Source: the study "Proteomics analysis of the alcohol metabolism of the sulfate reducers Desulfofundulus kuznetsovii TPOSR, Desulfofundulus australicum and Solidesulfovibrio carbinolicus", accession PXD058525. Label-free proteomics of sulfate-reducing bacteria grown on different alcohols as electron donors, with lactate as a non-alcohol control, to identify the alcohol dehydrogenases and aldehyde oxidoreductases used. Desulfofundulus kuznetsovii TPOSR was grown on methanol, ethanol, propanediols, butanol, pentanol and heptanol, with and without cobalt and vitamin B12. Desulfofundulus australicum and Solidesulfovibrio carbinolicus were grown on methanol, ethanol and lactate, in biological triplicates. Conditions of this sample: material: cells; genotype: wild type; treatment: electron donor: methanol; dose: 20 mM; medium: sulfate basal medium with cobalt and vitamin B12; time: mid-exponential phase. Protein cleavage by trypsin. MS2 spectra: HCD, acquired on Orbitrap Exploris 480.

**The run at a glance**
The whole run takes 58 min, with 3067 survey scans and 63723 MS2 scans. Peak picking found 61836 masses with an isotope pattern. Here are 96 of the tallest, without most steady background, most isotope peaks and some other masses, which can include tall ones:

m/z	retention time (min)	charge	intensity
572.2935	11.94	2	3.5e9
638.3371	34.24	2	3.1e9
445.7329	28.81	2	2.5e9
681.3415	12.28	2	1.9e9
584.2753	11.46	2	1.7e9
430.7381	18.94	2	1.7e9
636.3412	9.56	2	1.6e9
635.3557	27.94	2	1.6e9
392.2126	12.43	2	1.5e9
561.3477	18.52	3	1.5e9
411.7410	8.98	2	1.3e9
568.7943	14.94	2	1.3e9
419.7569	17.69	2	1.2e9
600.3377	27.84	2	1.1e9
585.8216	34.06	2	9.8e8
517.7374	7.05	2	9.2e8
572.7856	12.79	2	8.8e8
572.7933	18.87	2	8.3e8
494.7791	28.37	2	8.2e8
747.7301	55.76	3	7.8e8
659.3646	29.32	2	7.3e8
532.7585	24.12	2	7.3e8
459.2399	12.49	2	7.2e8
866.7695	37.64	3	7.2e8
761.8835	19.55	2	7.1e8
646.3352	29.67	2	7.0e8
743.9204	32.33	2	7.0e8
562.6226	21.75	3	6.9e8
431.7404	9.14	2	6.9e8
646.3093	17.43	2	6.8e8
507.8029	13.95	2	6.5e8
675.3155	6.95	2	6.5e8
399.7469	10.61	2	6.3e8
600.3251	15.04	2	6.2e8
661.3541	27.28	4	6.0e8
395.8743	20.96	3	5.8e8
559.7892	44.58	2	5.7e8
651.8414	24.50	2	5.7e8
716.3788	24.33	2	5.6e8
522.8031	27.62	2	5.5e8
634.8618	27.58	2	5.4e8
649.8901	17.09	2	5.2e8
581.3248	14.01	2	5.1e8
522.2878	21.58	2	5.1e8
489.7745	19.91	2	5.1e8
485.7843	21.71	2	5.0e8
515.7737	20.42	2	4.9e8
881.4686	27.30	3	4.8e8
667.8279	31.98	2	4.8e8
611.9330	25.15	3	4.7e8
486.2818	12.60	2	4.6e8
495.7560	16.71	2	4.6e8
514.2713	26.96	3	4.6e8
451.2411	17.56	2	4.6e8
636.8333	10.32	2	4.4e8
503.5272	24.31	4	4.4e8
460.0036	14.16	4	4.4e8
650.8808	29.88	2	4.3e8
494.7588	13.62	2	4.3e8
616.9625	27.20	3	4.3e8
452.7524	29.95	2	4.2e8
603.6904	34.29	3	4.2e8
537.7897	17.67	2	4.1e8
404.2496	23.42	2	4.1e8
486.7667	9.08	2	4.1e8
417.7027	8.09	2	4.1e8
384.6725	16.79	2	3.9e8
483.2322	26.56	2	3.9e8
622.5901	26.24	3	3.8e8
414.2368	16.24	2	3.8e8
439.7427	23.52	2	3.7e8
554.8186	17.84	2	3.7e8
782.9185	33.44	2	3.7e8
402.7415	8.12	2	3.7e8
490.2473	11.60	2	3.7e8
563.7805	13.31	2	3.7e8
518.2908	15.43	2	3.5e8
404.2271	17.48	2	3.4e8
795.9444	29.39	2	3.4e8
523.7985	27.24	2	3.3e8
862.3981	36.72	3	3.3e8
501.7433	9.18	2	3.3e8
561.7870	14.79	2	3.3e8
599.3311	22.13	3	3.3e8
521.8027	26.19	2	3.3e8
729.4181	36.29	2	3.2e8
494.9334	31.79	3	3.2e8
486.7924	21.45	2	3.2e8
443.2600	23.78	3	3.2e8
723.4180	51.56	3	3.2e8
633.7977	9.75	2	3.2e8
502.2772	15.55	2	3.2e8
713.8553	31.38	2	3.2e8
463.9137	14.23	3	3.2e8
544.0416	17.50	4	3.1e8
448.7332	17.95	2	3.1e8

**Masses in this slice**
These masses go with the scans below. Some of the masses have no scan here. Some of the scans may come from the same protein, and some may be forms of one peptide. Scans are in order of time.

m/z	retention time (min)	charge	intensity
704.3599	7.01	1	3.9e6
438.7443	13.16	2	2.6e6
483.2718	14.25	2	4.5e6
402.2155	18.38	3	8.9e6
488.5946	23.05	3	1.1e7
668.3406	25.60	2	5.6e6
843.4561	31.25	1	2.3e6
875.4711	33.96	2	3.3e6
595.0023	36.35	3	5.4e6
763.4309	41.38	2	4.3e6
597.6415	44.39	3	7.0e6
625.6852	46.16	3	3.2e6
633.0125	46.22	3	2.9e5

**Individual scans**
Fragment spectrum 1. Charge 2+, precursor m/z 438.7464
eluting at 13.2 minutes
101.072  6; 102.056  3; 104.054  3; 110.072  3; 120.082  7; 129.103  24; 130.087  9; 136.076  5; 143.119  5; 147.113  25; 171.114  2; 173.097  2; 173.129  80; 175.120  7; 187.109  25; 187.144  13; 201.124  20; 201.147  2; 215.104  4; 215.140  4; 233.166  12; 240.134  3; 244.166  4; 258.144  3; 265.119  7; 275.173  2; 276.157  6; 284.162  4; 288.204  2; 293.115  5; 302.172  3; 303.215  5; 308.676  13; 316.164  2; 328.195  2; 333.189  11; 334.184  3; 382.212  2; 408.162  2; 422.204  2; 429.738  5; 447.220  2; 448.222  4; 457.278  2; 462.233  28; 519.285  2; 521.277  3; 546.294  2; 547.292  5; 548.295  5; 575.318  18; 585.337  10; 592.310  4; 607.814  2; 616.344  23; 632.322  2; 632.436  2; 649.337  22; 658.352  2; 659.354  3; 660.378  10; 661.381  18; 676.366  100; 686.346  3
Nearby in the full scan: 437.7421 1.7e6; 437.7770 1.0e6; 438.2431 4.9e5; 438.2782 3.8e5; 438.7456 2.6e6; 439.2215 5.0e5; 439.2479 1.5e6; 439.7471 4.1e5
Suggested sequence: TVTIETGR
Posterior probability: 0.98
Peak identities:
101.072  6 ?; 102.056  3 immonium E; 104.054  3 ?; 110.072  3 ?; 120.082  7 ?; 129.103  24 ?; 130.087  9 ?; 136.076  5 ?; 143.119  5 ?; 147.113  25 ?; 171.114  2 ?; 173.097  2 ?; 173.129  80 a2+; 175.120  7 y1+; 187.109  25 ?; 187.144  13 internal TI-CO; 201.124  20 b2+; 201.147  2 ?; 215.104  4 ?; 215.140  4 internal TI; 233.166  12 ?; 240.134  3 ?; 244.166  4 ?; 258.144  3 ?; 265.119  7 ?; 275.173  2 ?; 276.157  6 ?; 284.162  4 b3-H2O+; 288.204  2 ?; 293.115  5 ?; 302.172  3 b3+; 303.215  5 ?; 308.676  13 ?; 316.164  2 y3-NH3+; 328.195  2 ?; 333.189  11 y3+; 334.184  3 ?; 382.212  2 ?; 408.162  2 ?; 422.204  2 ?; 429.738  5 p-H2O++; 447.220  2 ?; 448.222  4 ?; 457.278  2 ?; 462.233  28 y4+; 519.285  2 ?; 521.277  3 ?; 546.294  2 ?; 547.292  5 ?; 548.295  5 ?; 575.318  18 y5+; 585.337  10 ?; 592.310  4 ?; 607.814  2 ?; 616.344  23 ?; 632.322  2 ?; 632.436  2 ?; 649.337  22 ?; 658.352  2 y6-H2O+; 659.354  3 ?; 660.378  10 ?; 661.381  18 ?; 676.366  100 y6+; 686.346  3 ?

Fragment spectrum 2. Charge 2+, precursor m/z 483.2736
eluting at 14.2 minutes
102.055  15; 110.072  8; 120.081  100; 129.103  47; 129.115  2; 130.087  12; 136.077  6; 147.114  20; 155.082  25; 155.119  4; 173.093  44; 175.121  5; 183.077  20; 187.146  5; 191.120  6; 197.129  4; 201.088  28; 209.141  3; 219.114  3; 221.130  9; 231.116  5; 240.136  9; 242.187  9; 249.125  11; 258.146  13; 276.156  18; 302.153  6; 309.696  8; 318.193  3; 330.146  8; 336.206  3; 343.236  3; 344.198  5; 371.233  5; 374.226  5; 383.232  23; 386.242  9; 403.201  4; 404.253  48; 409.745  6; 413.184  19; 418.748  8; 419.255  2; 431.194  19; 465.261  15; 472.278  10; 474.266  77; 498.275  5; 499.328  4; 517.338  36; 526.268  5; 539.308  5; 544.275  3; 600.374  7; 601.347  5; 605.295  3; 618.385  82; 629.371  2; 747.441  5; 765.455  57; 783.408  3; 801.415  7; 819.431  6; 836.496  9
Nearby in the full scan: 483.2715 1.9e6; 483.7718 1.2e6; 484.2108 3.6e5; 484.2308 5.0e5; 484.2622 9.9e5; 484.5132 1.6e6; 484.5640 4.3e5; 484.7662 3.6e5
Suggested sequence: EAFTIKEK
Posterior probability: 0.99
Peak identities:
102.055  15 a1+; 110.072  8 ?; 120.081  100 immonium F; 129.103  47 y1-H2O+; 129.115  2 ?; 130.087  12 y1-NH3+; 136.077  6 ?; 147.114  20 y1+; 155.082  25 ?; 155.119  4 ?; 173.093  44 a2+; 175.121  5 ?; 183.077  20 b2-H2O+; 187.146  5 ?; 191.120  6 internal AF-CO; 197.129  4 ?; 201.088  28 b2+; 209.141  3 ?; 219.114  3 internal AF; 221.130  9 internal FT-CO; 231.116  5 internal FT-H2O; 240.136  9 ?; 242.187  9 internal IK; 249.125  11 internal FT; 258.146  13 y2-H2O+; 276.156  18 y2+; 302.153  6 ?; 309.696  8 y5++; 318.193  3 ?; 330.146  8 b3-H2O+; 336.206  3 ?; 343.236  3 internal TIK; 344.198  5 ?; 371.233  5 internal IKE; 374.226  5 y6-H2O++; 383.232  23 y6++; 386.242  9 y3-H2O+; 403.201  4 ?; 404.253  48 y3+; 409.745  6 y7-H2O++; 413.184  19 ?; 418.748  8 y7++; 419.255  2 ?; 431.194  19 b4-H2O+; 465.261  15 ?; 472.278  10 internal TIKE; 474.266  77 p-H2O++; 498.275  5 ?; 499.328  4 y4-H2O+; 517.338  36 y4+; 526.268  5 ?; 539.308  5 ?; 544.275  3 b5-H2O+; 600.374  7 y5-H2O+; 601.347  5 ?; 605.295  3 ?; 618.385  82 y5+; 629.371  2 ?; 747.441  5 y6-H2O+; 765.455  57 y6+; 783.408  3 ?; 801.415  7 b7-H2O+; 819.431  6 b7+; 836.496  9 y7+

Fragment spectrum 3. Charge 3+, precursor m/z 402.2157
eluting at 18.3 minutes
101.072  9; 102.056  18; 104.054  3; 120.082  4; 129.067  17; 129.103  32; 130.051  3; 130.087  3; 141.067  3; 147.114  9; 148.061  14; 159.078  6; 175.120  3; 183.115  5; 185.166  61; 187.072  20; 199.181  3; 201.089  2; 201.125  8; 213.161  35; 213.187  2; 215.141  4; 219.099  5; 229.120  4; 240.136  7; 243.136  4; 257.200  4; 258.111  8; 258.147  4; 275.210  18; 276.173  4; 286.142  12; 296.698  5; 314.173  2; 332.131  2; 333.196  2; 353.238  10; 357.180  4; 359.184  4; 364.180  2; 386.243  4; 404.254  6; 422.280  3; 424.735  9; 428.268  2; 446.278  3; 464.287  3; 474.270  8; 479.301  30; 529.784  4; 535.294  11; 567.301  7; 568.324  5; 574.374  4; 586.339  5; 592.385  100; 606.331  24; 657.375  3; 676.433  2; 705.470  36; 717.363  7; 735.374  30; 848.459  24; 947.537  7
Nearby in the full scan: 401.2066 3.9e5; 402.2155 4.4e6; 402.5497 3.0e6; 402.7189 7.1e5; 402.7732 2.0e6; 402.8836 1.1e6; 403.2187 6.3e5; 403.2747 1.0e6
Suggested sequence: AGEVLEAMEKK
Posterior probability: 0.99
Peak identities:
101.072  9 a2+; 102.056  18 immonium E; 104.054  3 immonium M; 120.082  4 ?; 129.067  17 b2+; 129.103  32 y1-H2O+; 130.051  3 ?; 130.087  3 y1-NH3+; 141.067  3 ?; 147.114  9 y1+; 148.061  14 ?; 159.078  6 ?; 175.120  3 ?; 183.115  5 ?; 185.166  61 ?; 187.072  20 ?; 199.181  3 ?; 201.089  2 ?; 201.125  8 ?; 213.161  35 ?; 213.187  2 ?; 215.141  4 ?; 219.099  5 ?; 229.120  4 ?; 240.136  7 ?; 243.136  4 ?; 257.200  4 y2-H2O+; 258.111  8 b3+; 258.147  4 ?; 275.210  18 y2+; 276.173  4 ?; 286.142  12 internal GEV; 296.698  5 ?; 314.173  2 internal LEA; 332.131  2 internal EAM; 333.196  2 ?; 353.238  10 ?; 357.180  4 b4+; 359.184  4 y6-H2O++; 364.180  2 ?; 386.243  4 y3-H2O+; 404.254  6 y3+; 422.280  3 ?; 424.735  9 y7++; 428.268  2 ?; 446.278  3 ?; 464.287  3 ?; 474.270  8 y8++; 479.301  30 ?; 529.784  4 y9-H2O++; 535.294  11 y4+; 567.301  7 y10++; 568.324  5 ?; 574.374  4 ?; 586.339  5 ?; 592.385  100 ?; 606.331  24 y5+; 657.375  3 ?; 676.433  2 ?; 705.470  36 ?; 717.363  7 y6-H2O+; 735.374  30 y6+; 848.459  24 y7+; 947.537  7 y8+

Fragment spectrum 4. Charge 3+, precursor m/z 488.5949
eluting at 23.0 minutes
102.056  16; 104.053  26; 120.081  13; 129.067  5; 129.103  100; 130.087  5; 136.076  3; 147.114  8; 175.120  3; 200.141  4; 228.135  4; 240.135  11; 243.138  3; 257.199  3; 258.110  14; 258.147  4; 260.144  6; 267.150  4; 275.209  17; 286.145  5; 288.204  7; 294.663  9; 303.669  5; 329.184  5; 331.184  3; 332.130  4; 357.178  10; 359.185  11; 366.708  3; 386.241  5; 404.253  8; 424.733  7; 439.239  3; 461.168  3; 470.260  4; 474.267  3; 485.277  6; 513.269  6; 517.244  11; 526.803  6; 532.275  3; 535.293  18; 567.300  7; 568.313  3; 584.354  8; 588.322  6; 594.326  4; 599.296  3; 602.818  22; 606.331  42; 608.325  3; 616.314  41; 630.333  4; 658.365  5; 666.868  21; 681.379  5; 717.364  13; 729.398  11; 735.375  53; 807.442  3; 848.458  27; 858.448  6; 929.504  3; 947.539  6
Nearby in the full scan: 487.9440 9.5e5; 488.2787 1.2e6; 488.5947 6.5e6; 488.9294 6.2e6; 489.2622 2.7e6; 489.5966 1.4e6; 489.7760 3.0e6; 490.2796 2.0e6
Relative to scan 3, this peptide measures about 259.14 Da heavier. The peaks in common include that scan's y3+, y4+, y5+, y6+, y7+, y7++, y8++ and y10++. Moved by the same mass: scan 3's b3+ to 517.244 (b5+ here), b4+ to 616.314 (b6+ here).
Suggested sequence: MKAGEVLEAMEKK
Posterior probability: 0.99
Peak identities:
102.056  16 immonium E; 104.053  26 immonium M; 120.081  13 ?; 129.067  5 internal AG; 129.103  100 y1-H2O+; 130.087  5 y1-NH3+; 136.076  3 ?; 147.114  8 y1+; 175.120  3 ?; 200.141  4 internal KA; 228.135  4 ?; 240.135  11 internal EK-H2O; 243.138  3 ?; 257.199  3 y2-H2O+; 258.110  14 internal AGE; 258.147  4 internal EK; 260.144  6 b2+; 267.150  4 ?; 275.209  17 y2+; 286.145  5 ?; 288.204  7 ?; 294.663  9 y5-H2O++; 303.669  5 y5++; 329.184  5 ?; 331.184  3 b3+; 332.130  4 internal EAM; 357.178  10 internal AGEV; 359.185  11 y6-H2O++; 366.708  3 ?; 386.241  5 y3-H2O+; 404.253  8 y3+; 424.733  7 y7++; 439.239  3 ?; 461.168  3 ?; 470.260  4 ?; 474.267  3 y8++; 485.277  6 ?; 513.269  6 ?; 517.244  11 b5+; 526.803  6 ?; 532.275  3 ?; 535.293  18 y4+; 567.300  7 y10++; 568.313  3 ?; 584.354  8 ?; 588.322  6 y5-H2O+; 594.326  4 ?; 599.296  3 ?; 602.818  22 y11++; 606.331  42 y5+; 608.325  3 ?; 616.314  41 b6+; 630.333  4 ?; 658.365  5 ?; 666.868  21 y12++; 681.379  5 ?; 717.364  13 y6-H2O+; 729.398  11 b7+; 735.375  53 y6+; 807.442  3 ?; 848.458  27 y7+; 858.448  6 b8+; 929.504  3 ?; 947.539  6 ?

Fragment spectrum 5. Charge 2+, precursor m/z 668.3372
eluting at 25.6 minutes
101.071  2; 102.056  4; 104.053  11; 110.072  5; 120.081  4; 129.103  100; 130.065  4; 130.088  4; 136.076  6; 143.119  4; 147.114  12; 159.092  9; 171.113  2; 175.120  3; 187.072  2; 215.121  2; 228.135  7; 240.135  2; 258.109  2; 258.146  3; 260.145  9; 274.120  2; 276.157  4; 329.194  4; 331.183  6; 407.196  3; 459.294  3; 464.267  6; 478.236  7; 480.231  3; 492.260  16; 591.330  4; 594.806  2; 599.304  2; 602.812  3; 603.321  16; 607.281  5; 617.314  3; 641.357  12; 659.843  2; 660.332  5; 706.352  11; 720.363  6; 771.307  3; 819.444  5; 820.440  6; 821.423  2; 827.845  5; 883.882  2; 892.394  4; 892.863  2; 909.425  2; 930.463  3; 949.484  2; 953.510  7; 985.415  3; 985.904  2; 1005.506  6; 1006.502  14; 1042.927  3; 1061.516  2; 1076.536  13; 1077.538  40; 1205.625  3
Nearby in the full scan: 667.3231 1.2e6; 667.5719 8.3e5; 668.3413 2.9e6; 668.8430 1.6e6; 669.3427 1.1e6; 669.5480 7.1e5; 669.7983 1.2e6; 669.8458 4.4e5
Compared with scan 4, this peptide measures about 128.10 Da lighter. The peaks in common include that scan's b2+, b3+ and y1+. Moved by the same mass: scan 4's y3+ to 276.157 (y2+ here), y4+ to 407.196 (y3+ here), y5+ to 478.236 (y4+ here), y6+ to 607.281 (y5+ here), y7+ to 720.363 (y6+ here).
Suggested sequence: MKAGEVLEAMEK
Posterior probability: 0.99
Peak identities:
101.071  2 ?; 102.056  4 immonium E; 104.053  11 immonium M; 110.072  5 ?; 120.081  4 ?; 129.103  100 y1-H2O+; 130.065  4 ?; 130.088  4 y1-NH3+; 136.076  6 ?; 143.119  4 ?; 147.114  12 y1+; 159.092  9 ?; 171.113  2 ?; 175.120  3 ?; 187.072  2 ?; 215.121  2 ?; 228.135  7 ?; 240.135  2 ?; 258.109  2 internal AGE; 258.146  3 y2-H2O+; 260.145  9 b2+; 274.120  2 ?; 276.157  4 y2+; 329.194  4 ?; 331.183  6 b3+; 407.196  3 y3+; 459.294  3 ?; 464.267  6 ?; 478.236  7 y4+; 480.231  3 ?; 492.260  16 ?; 591.330  4 ?; 594.806  2 ?; 599.304  2 ?; 602.812  3 y11++; 603.321  16 ?; 607.281  5 y5+; 617.314  3 ?; 641.357  12 ?; 659.843  2 ?; 660.332  5 ?; 706.352  11 ?; 720.363  6 y6+; 771.307  3 ?; 819.444  5 y7+; 820.440  6 ?; 821.423  2 ?; 827.845  5 ?; 883.882  2 ?; 892.394  4 ?; 892.863  2 ?; 909.425  2 ?; 930.463  3 y8-H2O+; 949.484  2 ?; 953.510  7 ?; 985.415  3 ?; 985.904  2 ?; 1005.506  6 y9+; 1006.502  14 ?; 1042.927  3 ?; 1061.516  2 ?; 1076.536  13 y10+; 1077.538  40 ?; 1205.625  3 ?

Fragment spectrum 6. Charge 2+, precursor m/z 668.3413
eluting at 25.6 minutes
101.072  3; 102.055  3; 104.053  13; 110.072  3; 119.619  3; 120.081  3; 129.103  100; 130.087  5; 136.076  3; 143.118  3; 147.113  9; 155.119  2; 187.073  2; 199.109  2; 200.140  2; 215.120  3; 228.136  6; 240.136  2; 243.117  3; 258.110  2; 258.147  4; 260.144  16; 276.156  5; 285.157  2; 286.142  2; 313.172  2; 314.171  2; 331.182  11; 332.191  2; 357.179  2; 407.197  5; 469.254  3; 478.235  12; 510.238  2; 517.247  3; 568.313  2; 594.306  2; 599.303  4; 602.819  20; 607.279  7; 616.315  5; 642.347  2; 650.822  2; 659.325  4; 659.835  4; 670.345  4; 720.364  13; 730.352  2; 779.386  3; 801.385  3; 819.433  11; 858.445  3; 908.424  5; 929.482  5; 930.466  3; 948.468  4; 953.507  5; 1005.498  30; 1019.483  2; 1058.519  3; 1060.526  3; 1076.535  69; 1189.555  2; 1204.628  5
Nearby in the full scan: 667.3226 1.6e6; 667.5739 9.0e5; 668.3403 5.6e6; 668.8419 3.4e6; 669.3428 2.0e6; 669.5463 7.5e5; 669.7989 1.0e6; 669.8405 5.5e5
Same precursor as scan 5 and at about the same time. Recurring here: that scan's y3+, y4+, y5+, y6+, y7+, y9+, y10+ and y11++.
Suggested sequence: MKAGEVLEAMEK
Posterior probability: 0.99
Peak identities:
101.072  3 ?; 102.055  3 immonium E; 104.053  13 immonium M; 110.072  3 ?; 119.619  3 ?; 120.081  3 ?; 129.103  100 y1-H2O+; 130.087  5 y1-NH3+; 136.076  3 ?; 143.118  3 ?; 147.113  9 y1+; 155.119  2 ?; 187.073  2 internal GE; 199.109  2 ?; 200.140  2 internal KA; 215.120  3 ?; 228.136  6 ?; 240.136  2 ?; 243.117  3 b2-NH3+; 258.110  2 internal AGE; 258.147  4 y2-H2O+; 260.144  16 b2+; 276.156  5 y2+; 285.157  2 ?; 286.142  2 internal GEV; 313.172  2 b3-H2O+; 314.171  2 internal LEA; 331.182  11 b3+; 332.191  2 ?; 357.179  2 internal AGEV; 407.197  5 y3+; 469.254  3 ?; 478.235  12 y4+; 510.238  2 ?; 517.247  3 b5+; 568.313  2 ?; 594.306  2 y11-NH3++; 599.303  4 ?; 602.819  20 y11++; 607.279  7 y5+; 616.315  5 b6+; 642.347  2 ?; 650.822  2 ?; 659.325  4 ?; 659.835  4 ?; 670.345  4 ?; 720.364  13 y6+; 730.352  2 ?; 779.386  3 ?; 801.385  3 ?; 819.433  11 y7+; 858.445  3 b8+; 908.424  5 ?; 929.482  5 b9+; 930.466  3 y8-H2O+; 948.468  4 y8+; 953.507  5 ?; 1005.498  30 y9+; 1019.483  2 ?; 1058.519  3 y10-H2O+; 1060.526  3 b10+; 1076.535  69 y10+; 1189.555  2 b11+; 1204.628  5 y11+

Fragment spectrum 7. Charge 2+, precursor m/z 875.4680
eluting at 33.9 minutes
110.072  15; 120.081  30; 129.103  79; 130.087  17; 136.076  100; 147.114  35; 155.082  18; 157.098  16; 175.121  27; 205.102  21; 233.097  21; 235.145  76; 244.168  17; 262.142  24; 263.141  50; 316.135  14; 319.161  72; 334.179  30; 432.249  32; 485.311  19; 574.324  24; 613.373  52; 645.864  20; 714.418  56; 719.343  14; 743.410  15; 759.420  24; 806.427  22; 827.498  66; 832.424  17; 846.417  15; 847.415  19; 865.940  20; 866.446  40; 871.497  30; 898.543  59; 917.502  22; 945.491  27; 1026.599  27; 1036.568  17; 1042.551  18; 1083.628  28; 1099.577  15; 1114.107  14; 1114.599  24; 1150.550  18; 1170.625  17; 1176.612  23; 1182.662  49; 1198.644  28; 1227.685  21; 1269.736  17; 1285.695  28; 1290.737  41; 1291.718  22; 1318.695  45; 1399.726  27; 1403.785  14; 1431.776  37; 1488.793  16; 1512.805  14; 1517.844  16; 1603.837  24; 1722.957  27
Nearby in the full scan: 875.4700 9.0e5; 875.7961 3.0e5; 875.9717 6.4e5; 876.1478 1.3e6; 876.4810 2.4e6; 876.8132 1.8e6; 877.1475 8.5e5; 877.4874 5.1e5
Suggested sequence: TMTFSPIRLEAAIGDK
Posterior probability: 0.99
Peak identities:
110.072  15 ?; 120.081  30 immonium F; 129.103  79 y1-H2O+; 130.087  17 y1-NH3+; 136.076  100 ?; 147.114  35 y1+; 155.082  18 ?; 157.098  16 ?; 175.121  27 ?; 205.102  21 a2+; 233.097  21 b2+; 235.145  76 ?; 244.168  17 ?; 262.142  24 y2+; 263.141  50 ?; 316.135  14 b3-H2O+; 319.161  72 y3+; 334.179  30 ?; 432.249  32 y4+; 485.311  19 ?; 574.324  24 y6+; 613.373  52 ?; 645.864  20 ?; 714.418  56 ?; 719.343  14 ?; 743.410  15 ?; 759.420  24 y14++; 806.427  22 ?; 827.498  66 ?; 832.424  17 ?; 846.417  15 ?; 847.415  19 ?; 865.940  20 ?; 866.446  40 ?; 871.497  30 ?; 898.543  59 ?; 917.502  22 ?; 945.491  27 ?; 1026.599  27 ?; 1036.568  17 ?; 1042.551  18 ?; 1083.628  28 ?; 1099.577  15 ?; 1114.107  14 ?; 1114.599  24 ?; 1150.550  18 ?; 1170.625  17 ?; 1176.612  23 b10+; 1182.662  49 ?; 1198.644  28 ?; 1227.685  21 ?; 1269.736  17 y12+; 1285.695  28 ?; 1290.737  41 ?; 1291.718  22 ?; 1318.695  45 b12+; 1399.726  27 ?; 1403.785  14 a13+; 1431.776  37 b13+; 1488.793  16 b14+; 1512.805  14 ?; 1517.844  16 y14+; 1603.837  24 b15+; 1722.957  27 ?

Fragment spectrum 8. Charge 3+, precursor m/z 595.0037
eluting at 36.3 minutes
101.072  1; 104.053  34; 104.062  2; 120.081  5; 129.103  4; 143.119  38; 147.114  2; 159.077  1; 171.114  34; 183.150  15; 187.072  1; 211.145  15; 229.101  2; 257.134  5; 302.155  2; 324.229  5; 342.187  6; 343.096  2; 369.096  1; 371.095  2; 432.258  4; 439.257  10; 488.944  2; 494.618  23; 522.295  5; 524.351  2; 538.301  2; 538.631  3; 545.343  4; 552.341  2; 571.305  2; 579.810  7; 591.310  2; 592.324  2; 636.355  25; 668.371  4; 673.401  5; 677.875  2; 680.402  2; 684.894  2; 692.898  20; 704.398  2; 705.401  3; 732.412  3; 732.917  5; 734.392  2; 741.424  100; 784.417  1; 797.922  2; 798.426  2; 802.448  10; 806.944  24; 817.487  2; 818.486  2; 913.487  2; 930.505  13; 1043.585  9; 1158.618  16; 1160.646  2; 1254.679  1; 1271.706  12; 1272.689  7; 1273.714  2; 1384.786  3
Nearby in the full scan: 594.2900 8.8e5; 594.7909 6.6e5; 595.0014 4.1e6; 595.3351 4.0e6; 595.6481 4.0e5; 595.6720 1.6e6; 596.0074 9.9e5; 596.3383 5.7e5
Suggested sequence: AVMPLLDLQEQLREK
Posterior probability: 0.99
Peak identities:
101.072  1 immonium Q; 104.053  34 immonium M; 104.062  2 ?; 120.081  5 ?; 129.103  4 y1-H2O+; 143.119  38 a2+; 147.114  2 y1+; 159.077  1 ?; 171.114  34 b2+; 183.150  15 internal PL-CO; 187.072  1 ?; 211.145  15 internal PL; 229.101  2 internal MP; 257.134  5 ?; 302.155  2 b3+; 324.229  5 internal PLL; 342.187  6 internal MPL; 343.096  2 ?; 369.096  1 ?; 371.095  2 ?; 432.258  4 y3+; 439.257  10 internal PLLD; 488.944  2 ?; 494.618  23 y12+++; 522.295  5 y8++; 524.351  2 ?; 538.301  2 y13+++; 538.631  3 y13+++ M+1; 545.343  4 y4+; 552.341  2 internal PLLDL; 571.305  2 ?; 579.810  7 y9++; 591.310  2 ?; 592.324  2 ?; 636.355  25 y10++; 668.371  4 ?; 673.401  5 y5+; 677.875  2 ?; 680.402  2 internal PLLDLQ; 684.894  2 ?; 692.898  20 y11++; 704.398  2 ?; 705.401  3 ?; 732.412  3 y12-H2O++; 732.917  5 y12-NH3++; 734.392  2 ?; 741.424  100 y12++; 784.417  1 ?; 797.922  2 ?; 798.426  2 y13-NH3++; 802.448  10 y6+; 806.944  24 y13++; 817.487  2 ?; 818.486  2 ?; 913.487  2 ?; 930.505  13 y7+; 1043.585  9 y8+; 1158.618  16 y9+; 1160.646  2 ?; 1254.679  1 y10-NH3+; 1271.706  12 y10+; 1272.689  7 ?; 1273.714  2 ?; 1384.786  3 y11+

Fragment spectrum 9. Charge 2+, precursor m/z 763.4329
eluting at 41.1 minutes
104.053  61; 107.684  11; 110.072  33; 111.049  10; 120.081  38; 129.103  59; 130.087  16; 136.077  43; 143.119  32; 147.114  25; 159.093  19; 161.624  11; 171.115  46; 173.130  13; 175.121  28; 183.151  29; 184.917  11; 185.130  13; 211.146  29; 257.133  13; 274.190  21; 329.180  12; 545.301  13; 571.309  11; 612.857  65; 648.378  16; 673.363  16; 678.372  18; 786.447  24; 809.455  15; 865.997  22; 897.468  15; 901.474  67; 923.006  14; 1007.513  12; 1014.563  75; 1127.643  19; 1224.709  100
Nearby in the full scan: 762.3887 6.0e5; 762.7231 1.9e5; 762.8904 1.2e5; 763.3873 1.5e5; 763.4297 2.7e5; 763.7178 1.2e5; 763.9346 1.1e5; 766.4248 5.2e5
Relative to scan 8, this peptide measures about 257.14 Da lighter. Shared peaks include scan 8's b2+. Shifted by that mass: that scan's y3+ to 175.121 (y1+ here), y6+ to 545.301 (y4+ here), y7+ to 673.363 (y5+ here), y8+ to 786.447 (y6+ here), y9+ to 901.474 (y7+ here).
Suggested sequence: AVMPLLDLQEQLR
Posterior probability: 0.99
Peak identities:
104.053  61 immonium M; 107.684  11 ?; 110.072  33 ?; 111.049  10 ?; 120.081  38 ?; 129.103  59 ?; 130.087  16 ?; 136.077  43 ?; 143.119  32 a2+; 147.114  25 ?; 159.093  19 ?; 161.624  11 ?; 171.115  46 b2+; 173.130  13 ?; 175.121  28 y1+; 183.151  29 internal PL-CO; 184.917  11 ?; 185.130  13 ?; 211.146  29 internal PL; 257.133  13 ?; 274.190  21 ?; 329.180  12 ?; 545.301  13 y4+; 571.309  11 ?; 612.857  65 y10++; 648.378  16 ?; 673.363  16 y5+; 678.372  18 y11++; 786.447  24 y6+; 809.455  15 ?; 865.997  22 ?; 897.468  15 ?; 901.474  67 y7+; 923.006  14 ?; 1007.513  12 ?; 1014.563  75 y8+; 1127.643  19 y9+; 1224.709  100 y10+

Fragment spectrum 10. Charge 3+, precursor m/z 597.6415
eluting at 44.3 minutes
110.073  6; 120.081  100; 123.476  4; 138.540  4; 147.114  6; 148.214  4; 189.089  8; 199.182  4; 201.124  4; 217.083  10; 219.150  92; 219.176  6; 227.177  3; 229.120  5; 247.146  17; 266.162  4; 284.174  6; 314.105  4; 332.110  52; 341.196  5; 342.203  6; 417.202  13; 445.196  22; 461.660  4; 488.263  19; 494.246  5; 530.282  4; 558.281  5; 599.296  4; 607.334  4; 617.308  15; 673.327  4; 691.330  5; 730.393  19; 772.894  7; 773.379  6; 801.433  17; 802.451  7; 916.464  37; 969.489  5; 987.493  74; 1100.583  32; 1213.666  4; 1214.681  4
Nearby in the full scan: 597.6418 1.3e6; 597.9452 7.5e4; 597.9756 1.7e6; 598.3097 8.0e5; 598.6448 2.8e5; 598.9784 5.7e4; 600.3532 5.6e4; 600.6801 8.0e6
Suggested sequence: FVSEDLLADALEFGHK
Posterior probability: 0.99
Peak identities:
110.073  6 immonium H; 120.081  100 immonium F; 123.476  4 ?; 138.540  4 ?; 147.114  6 y1+; 148.214  4 ?; 189.089  8 internal SE-CO; 199.182  4 internal LL-CO; 201.124  4 internal DL-CO; 217.083  10 internal SE; 219.150  92 a2+; 219.176  6 ?; 227.177  3 internal LL; 229.120  5 internal DL; 247.146  17 b2+; 266.162  4 y2-H2O+; 284.174  6 y2+; 314.105  4 ?; 332.110  52 internal SED; 341.196  5 y3+; 342.203  6 internal DLL; 417.202  13 ?; 445.196  22 internal SEDL; 461.660  4 ?; 488.263  19 y4+; 494.246  5 y9++; 530.282  4 ?; 558.281  5 ?; 599.296  4 y5-H2O+; 607.334  4 y11++; 617.308  15 y5+; 673.327  4 b6-H2O+; 691.330  5 b6+; 730.393  19 y6+; 772.894  7 y14++; 773.379  6 ?; 801.433  17 y7+; 802.451  7 ?; 916.464  37 y8+; 969.489  5 y9-H2O+; 987.493  74 y9+; 1100.583  32 y10+; 1213.666  4 y11+; 1214.681  4 ?

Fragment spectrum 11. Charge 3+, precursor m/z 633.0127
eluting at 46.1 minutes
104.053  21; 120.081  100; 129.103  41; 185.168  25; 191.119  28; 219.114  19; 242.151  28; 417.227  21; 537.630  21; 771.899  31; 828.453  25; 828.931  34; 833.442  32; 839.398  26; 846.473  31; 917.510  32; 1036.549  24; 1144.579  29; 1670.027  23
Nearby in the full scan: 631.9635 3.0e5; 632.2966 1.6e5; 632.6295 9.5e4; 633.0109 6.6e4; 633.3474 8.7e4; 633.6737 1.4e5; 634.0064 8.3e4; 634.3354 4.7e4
Suggested sequence: AAVLEAVVAAFPDTPIYK and a sodium ion in place of a proton (+21.982 Da), position not fixed by the fragments
Posterior probability: 0.40
Lower-ranked matches: something unlisted (0.60)
Peak identities:
104.053  21 ?; 120.081  100 immonium F; 129.103  41 y1-H2O+; 185.168  25 ?; 191.119  28 internal AF-CO; 219.114  19 internal AF; 242.151  28 b3+; 417.227  21 y7++; 537.630  21 ?; 771.899  31 y14++; 828.453  25 ?; 828.931  34 ?; 833.442  32 y7+; 839.398  26 ?; 846.473  31 b9+; 917.510  32 b10+; 1036.549  24 ?; 1144.579  29 ?; 1670.027  23 ?

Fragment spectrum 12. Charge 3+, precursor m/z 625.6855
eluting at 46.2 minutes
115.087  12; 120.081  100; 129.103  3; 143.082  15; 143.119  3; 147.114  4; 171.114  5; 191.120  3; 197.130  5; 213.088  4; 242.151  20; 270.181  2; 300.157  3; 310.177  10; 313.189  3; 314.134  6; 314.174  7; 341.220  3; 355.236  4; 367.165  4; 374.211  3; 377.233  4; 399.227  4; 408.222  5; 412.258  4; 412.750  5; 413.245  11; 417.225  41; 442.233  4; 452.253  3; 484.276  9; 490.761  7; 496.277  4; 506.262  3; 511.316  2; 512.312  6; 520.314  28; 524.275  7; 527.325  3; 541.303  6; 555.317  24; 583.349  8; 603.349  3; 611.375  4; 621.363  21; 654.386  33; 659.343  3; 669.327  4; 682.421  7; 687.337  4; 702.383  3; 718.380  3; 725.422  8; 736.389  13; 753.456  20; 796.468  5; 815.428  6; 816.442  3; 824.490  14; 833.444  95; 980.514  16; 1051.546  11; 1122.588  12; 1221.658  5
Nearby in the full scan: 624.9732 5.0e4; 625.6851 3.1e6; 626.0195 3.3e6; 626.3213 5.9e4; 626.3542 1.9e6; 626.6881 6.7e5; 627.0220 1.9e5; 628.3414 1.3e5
Suggested sequence: AAVLEAVVAAFPDTPIYK
Posterior probability: 0.99
Peak identities:
115.087  12 a2+; 120.081  100 immonium F; 129.103  3 y1-H2O+; 143.082  15 b2+; 143.119  3 internal AV-CO; 147.114  4 y1+; 171.114  5 internal AV; 191.120  3 ?; 197.130  5 ?; 213.088  4 internal PD; 242.151  20 b3+; 270.181  2 internal AVV; 300.157  3 internal EAV; 310.177  10 y2+; 313.189  3 ?; 314.134  6 internal PDT; 314.174  7 internal LEA; 341.220  3 internal AVVA; 355.236  4 b4+; 367.165  4 ?; 374.211  3 internal PIY; 377.233  4 ?; 399.227  4 internal EAVV; 408.222  5 y7-H2O++; 412.258  4 ?; 412.750  5 ?; 413.245  11 internal AVLE; 417.225  41 y7++; 442.233  4 ?; 452.253  3 ?; 484.276  9 b5+; 490.761  7 y8++; 496.277  4 ?; 506.262  3 ?; 511.316  2 ?; 512.312  6 ?; 520.314  28 y4+; 524.275  7 internal PDTPI; 527.325  3 a6+; 541.303  6 ?; 555.317  24 b6+; 583.349  8 ?; 603.349  3 y5-H2O+; 611.375  4 ?; 621.363  21 y5+; 654.386  33 b7+; 659.343  3 ?; 669.327  4 ?; 682.421  7 ?; 687.337  4 internal PDTPIY; 702.383  3 ?; 718.380  3 y6-H2O+; 725.422  8 ?; 736.389  13 y6+; 753.456  20 b8+; 796.468  5 ?; 815.428  6 y7-H2O+; 816.442  3 ?; 824.490  14 b9+; 833.444  95 y7+; 980.514  16 y8+; 1051.546  11 y9+; 1122.588  12 y10+; 1221.658  5 y11+

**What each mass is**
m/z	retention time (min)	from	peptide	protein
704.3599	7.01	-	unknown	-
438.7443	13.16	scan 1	TVTIETGR	pnp
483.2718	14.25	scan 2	EAFTIKEK	pnp
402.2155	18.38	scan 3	AGEVLEAMEKK	pnp
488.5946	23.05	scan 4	MKAGEVLEAMEKK	pnp
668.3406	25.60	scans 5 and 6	MKAGEVLEAMEK	pnp
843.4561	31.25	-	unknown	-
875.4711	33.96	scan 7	TMTFSPIRLEAAIGDK	pnp
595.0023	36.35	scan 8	AVMPLLDLQEQLREK	pnp
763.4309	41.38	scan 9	AVMPLLDLQEQLR	pnp
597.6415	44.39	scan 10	FVSEDLLADALEFGHK	pnp
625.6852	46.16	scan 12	AAVLEAVVAAFPDTPIYK	pnp
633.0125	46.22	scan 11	AAVLEAVVAAFPDTPIYK and a sodium ion in place of a proton (+21.982 Da), position not fixed by the fragments (only a guess)	pnp, if the peptide is right

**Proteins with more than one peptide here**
- Scans 1, 2, 3, 4, 5, 6, 7, 8, 9, 10 and 12: 10 peptides of Polyribonucleotide nucleotidyltransferase (pnp, A0A4V0YQN0, Solidesulfovibrio carbinolicus). These scans cover residues 2-25, 199-229, 260-267 and 279-309 of its 749 residues. Scan 11 may belong here too.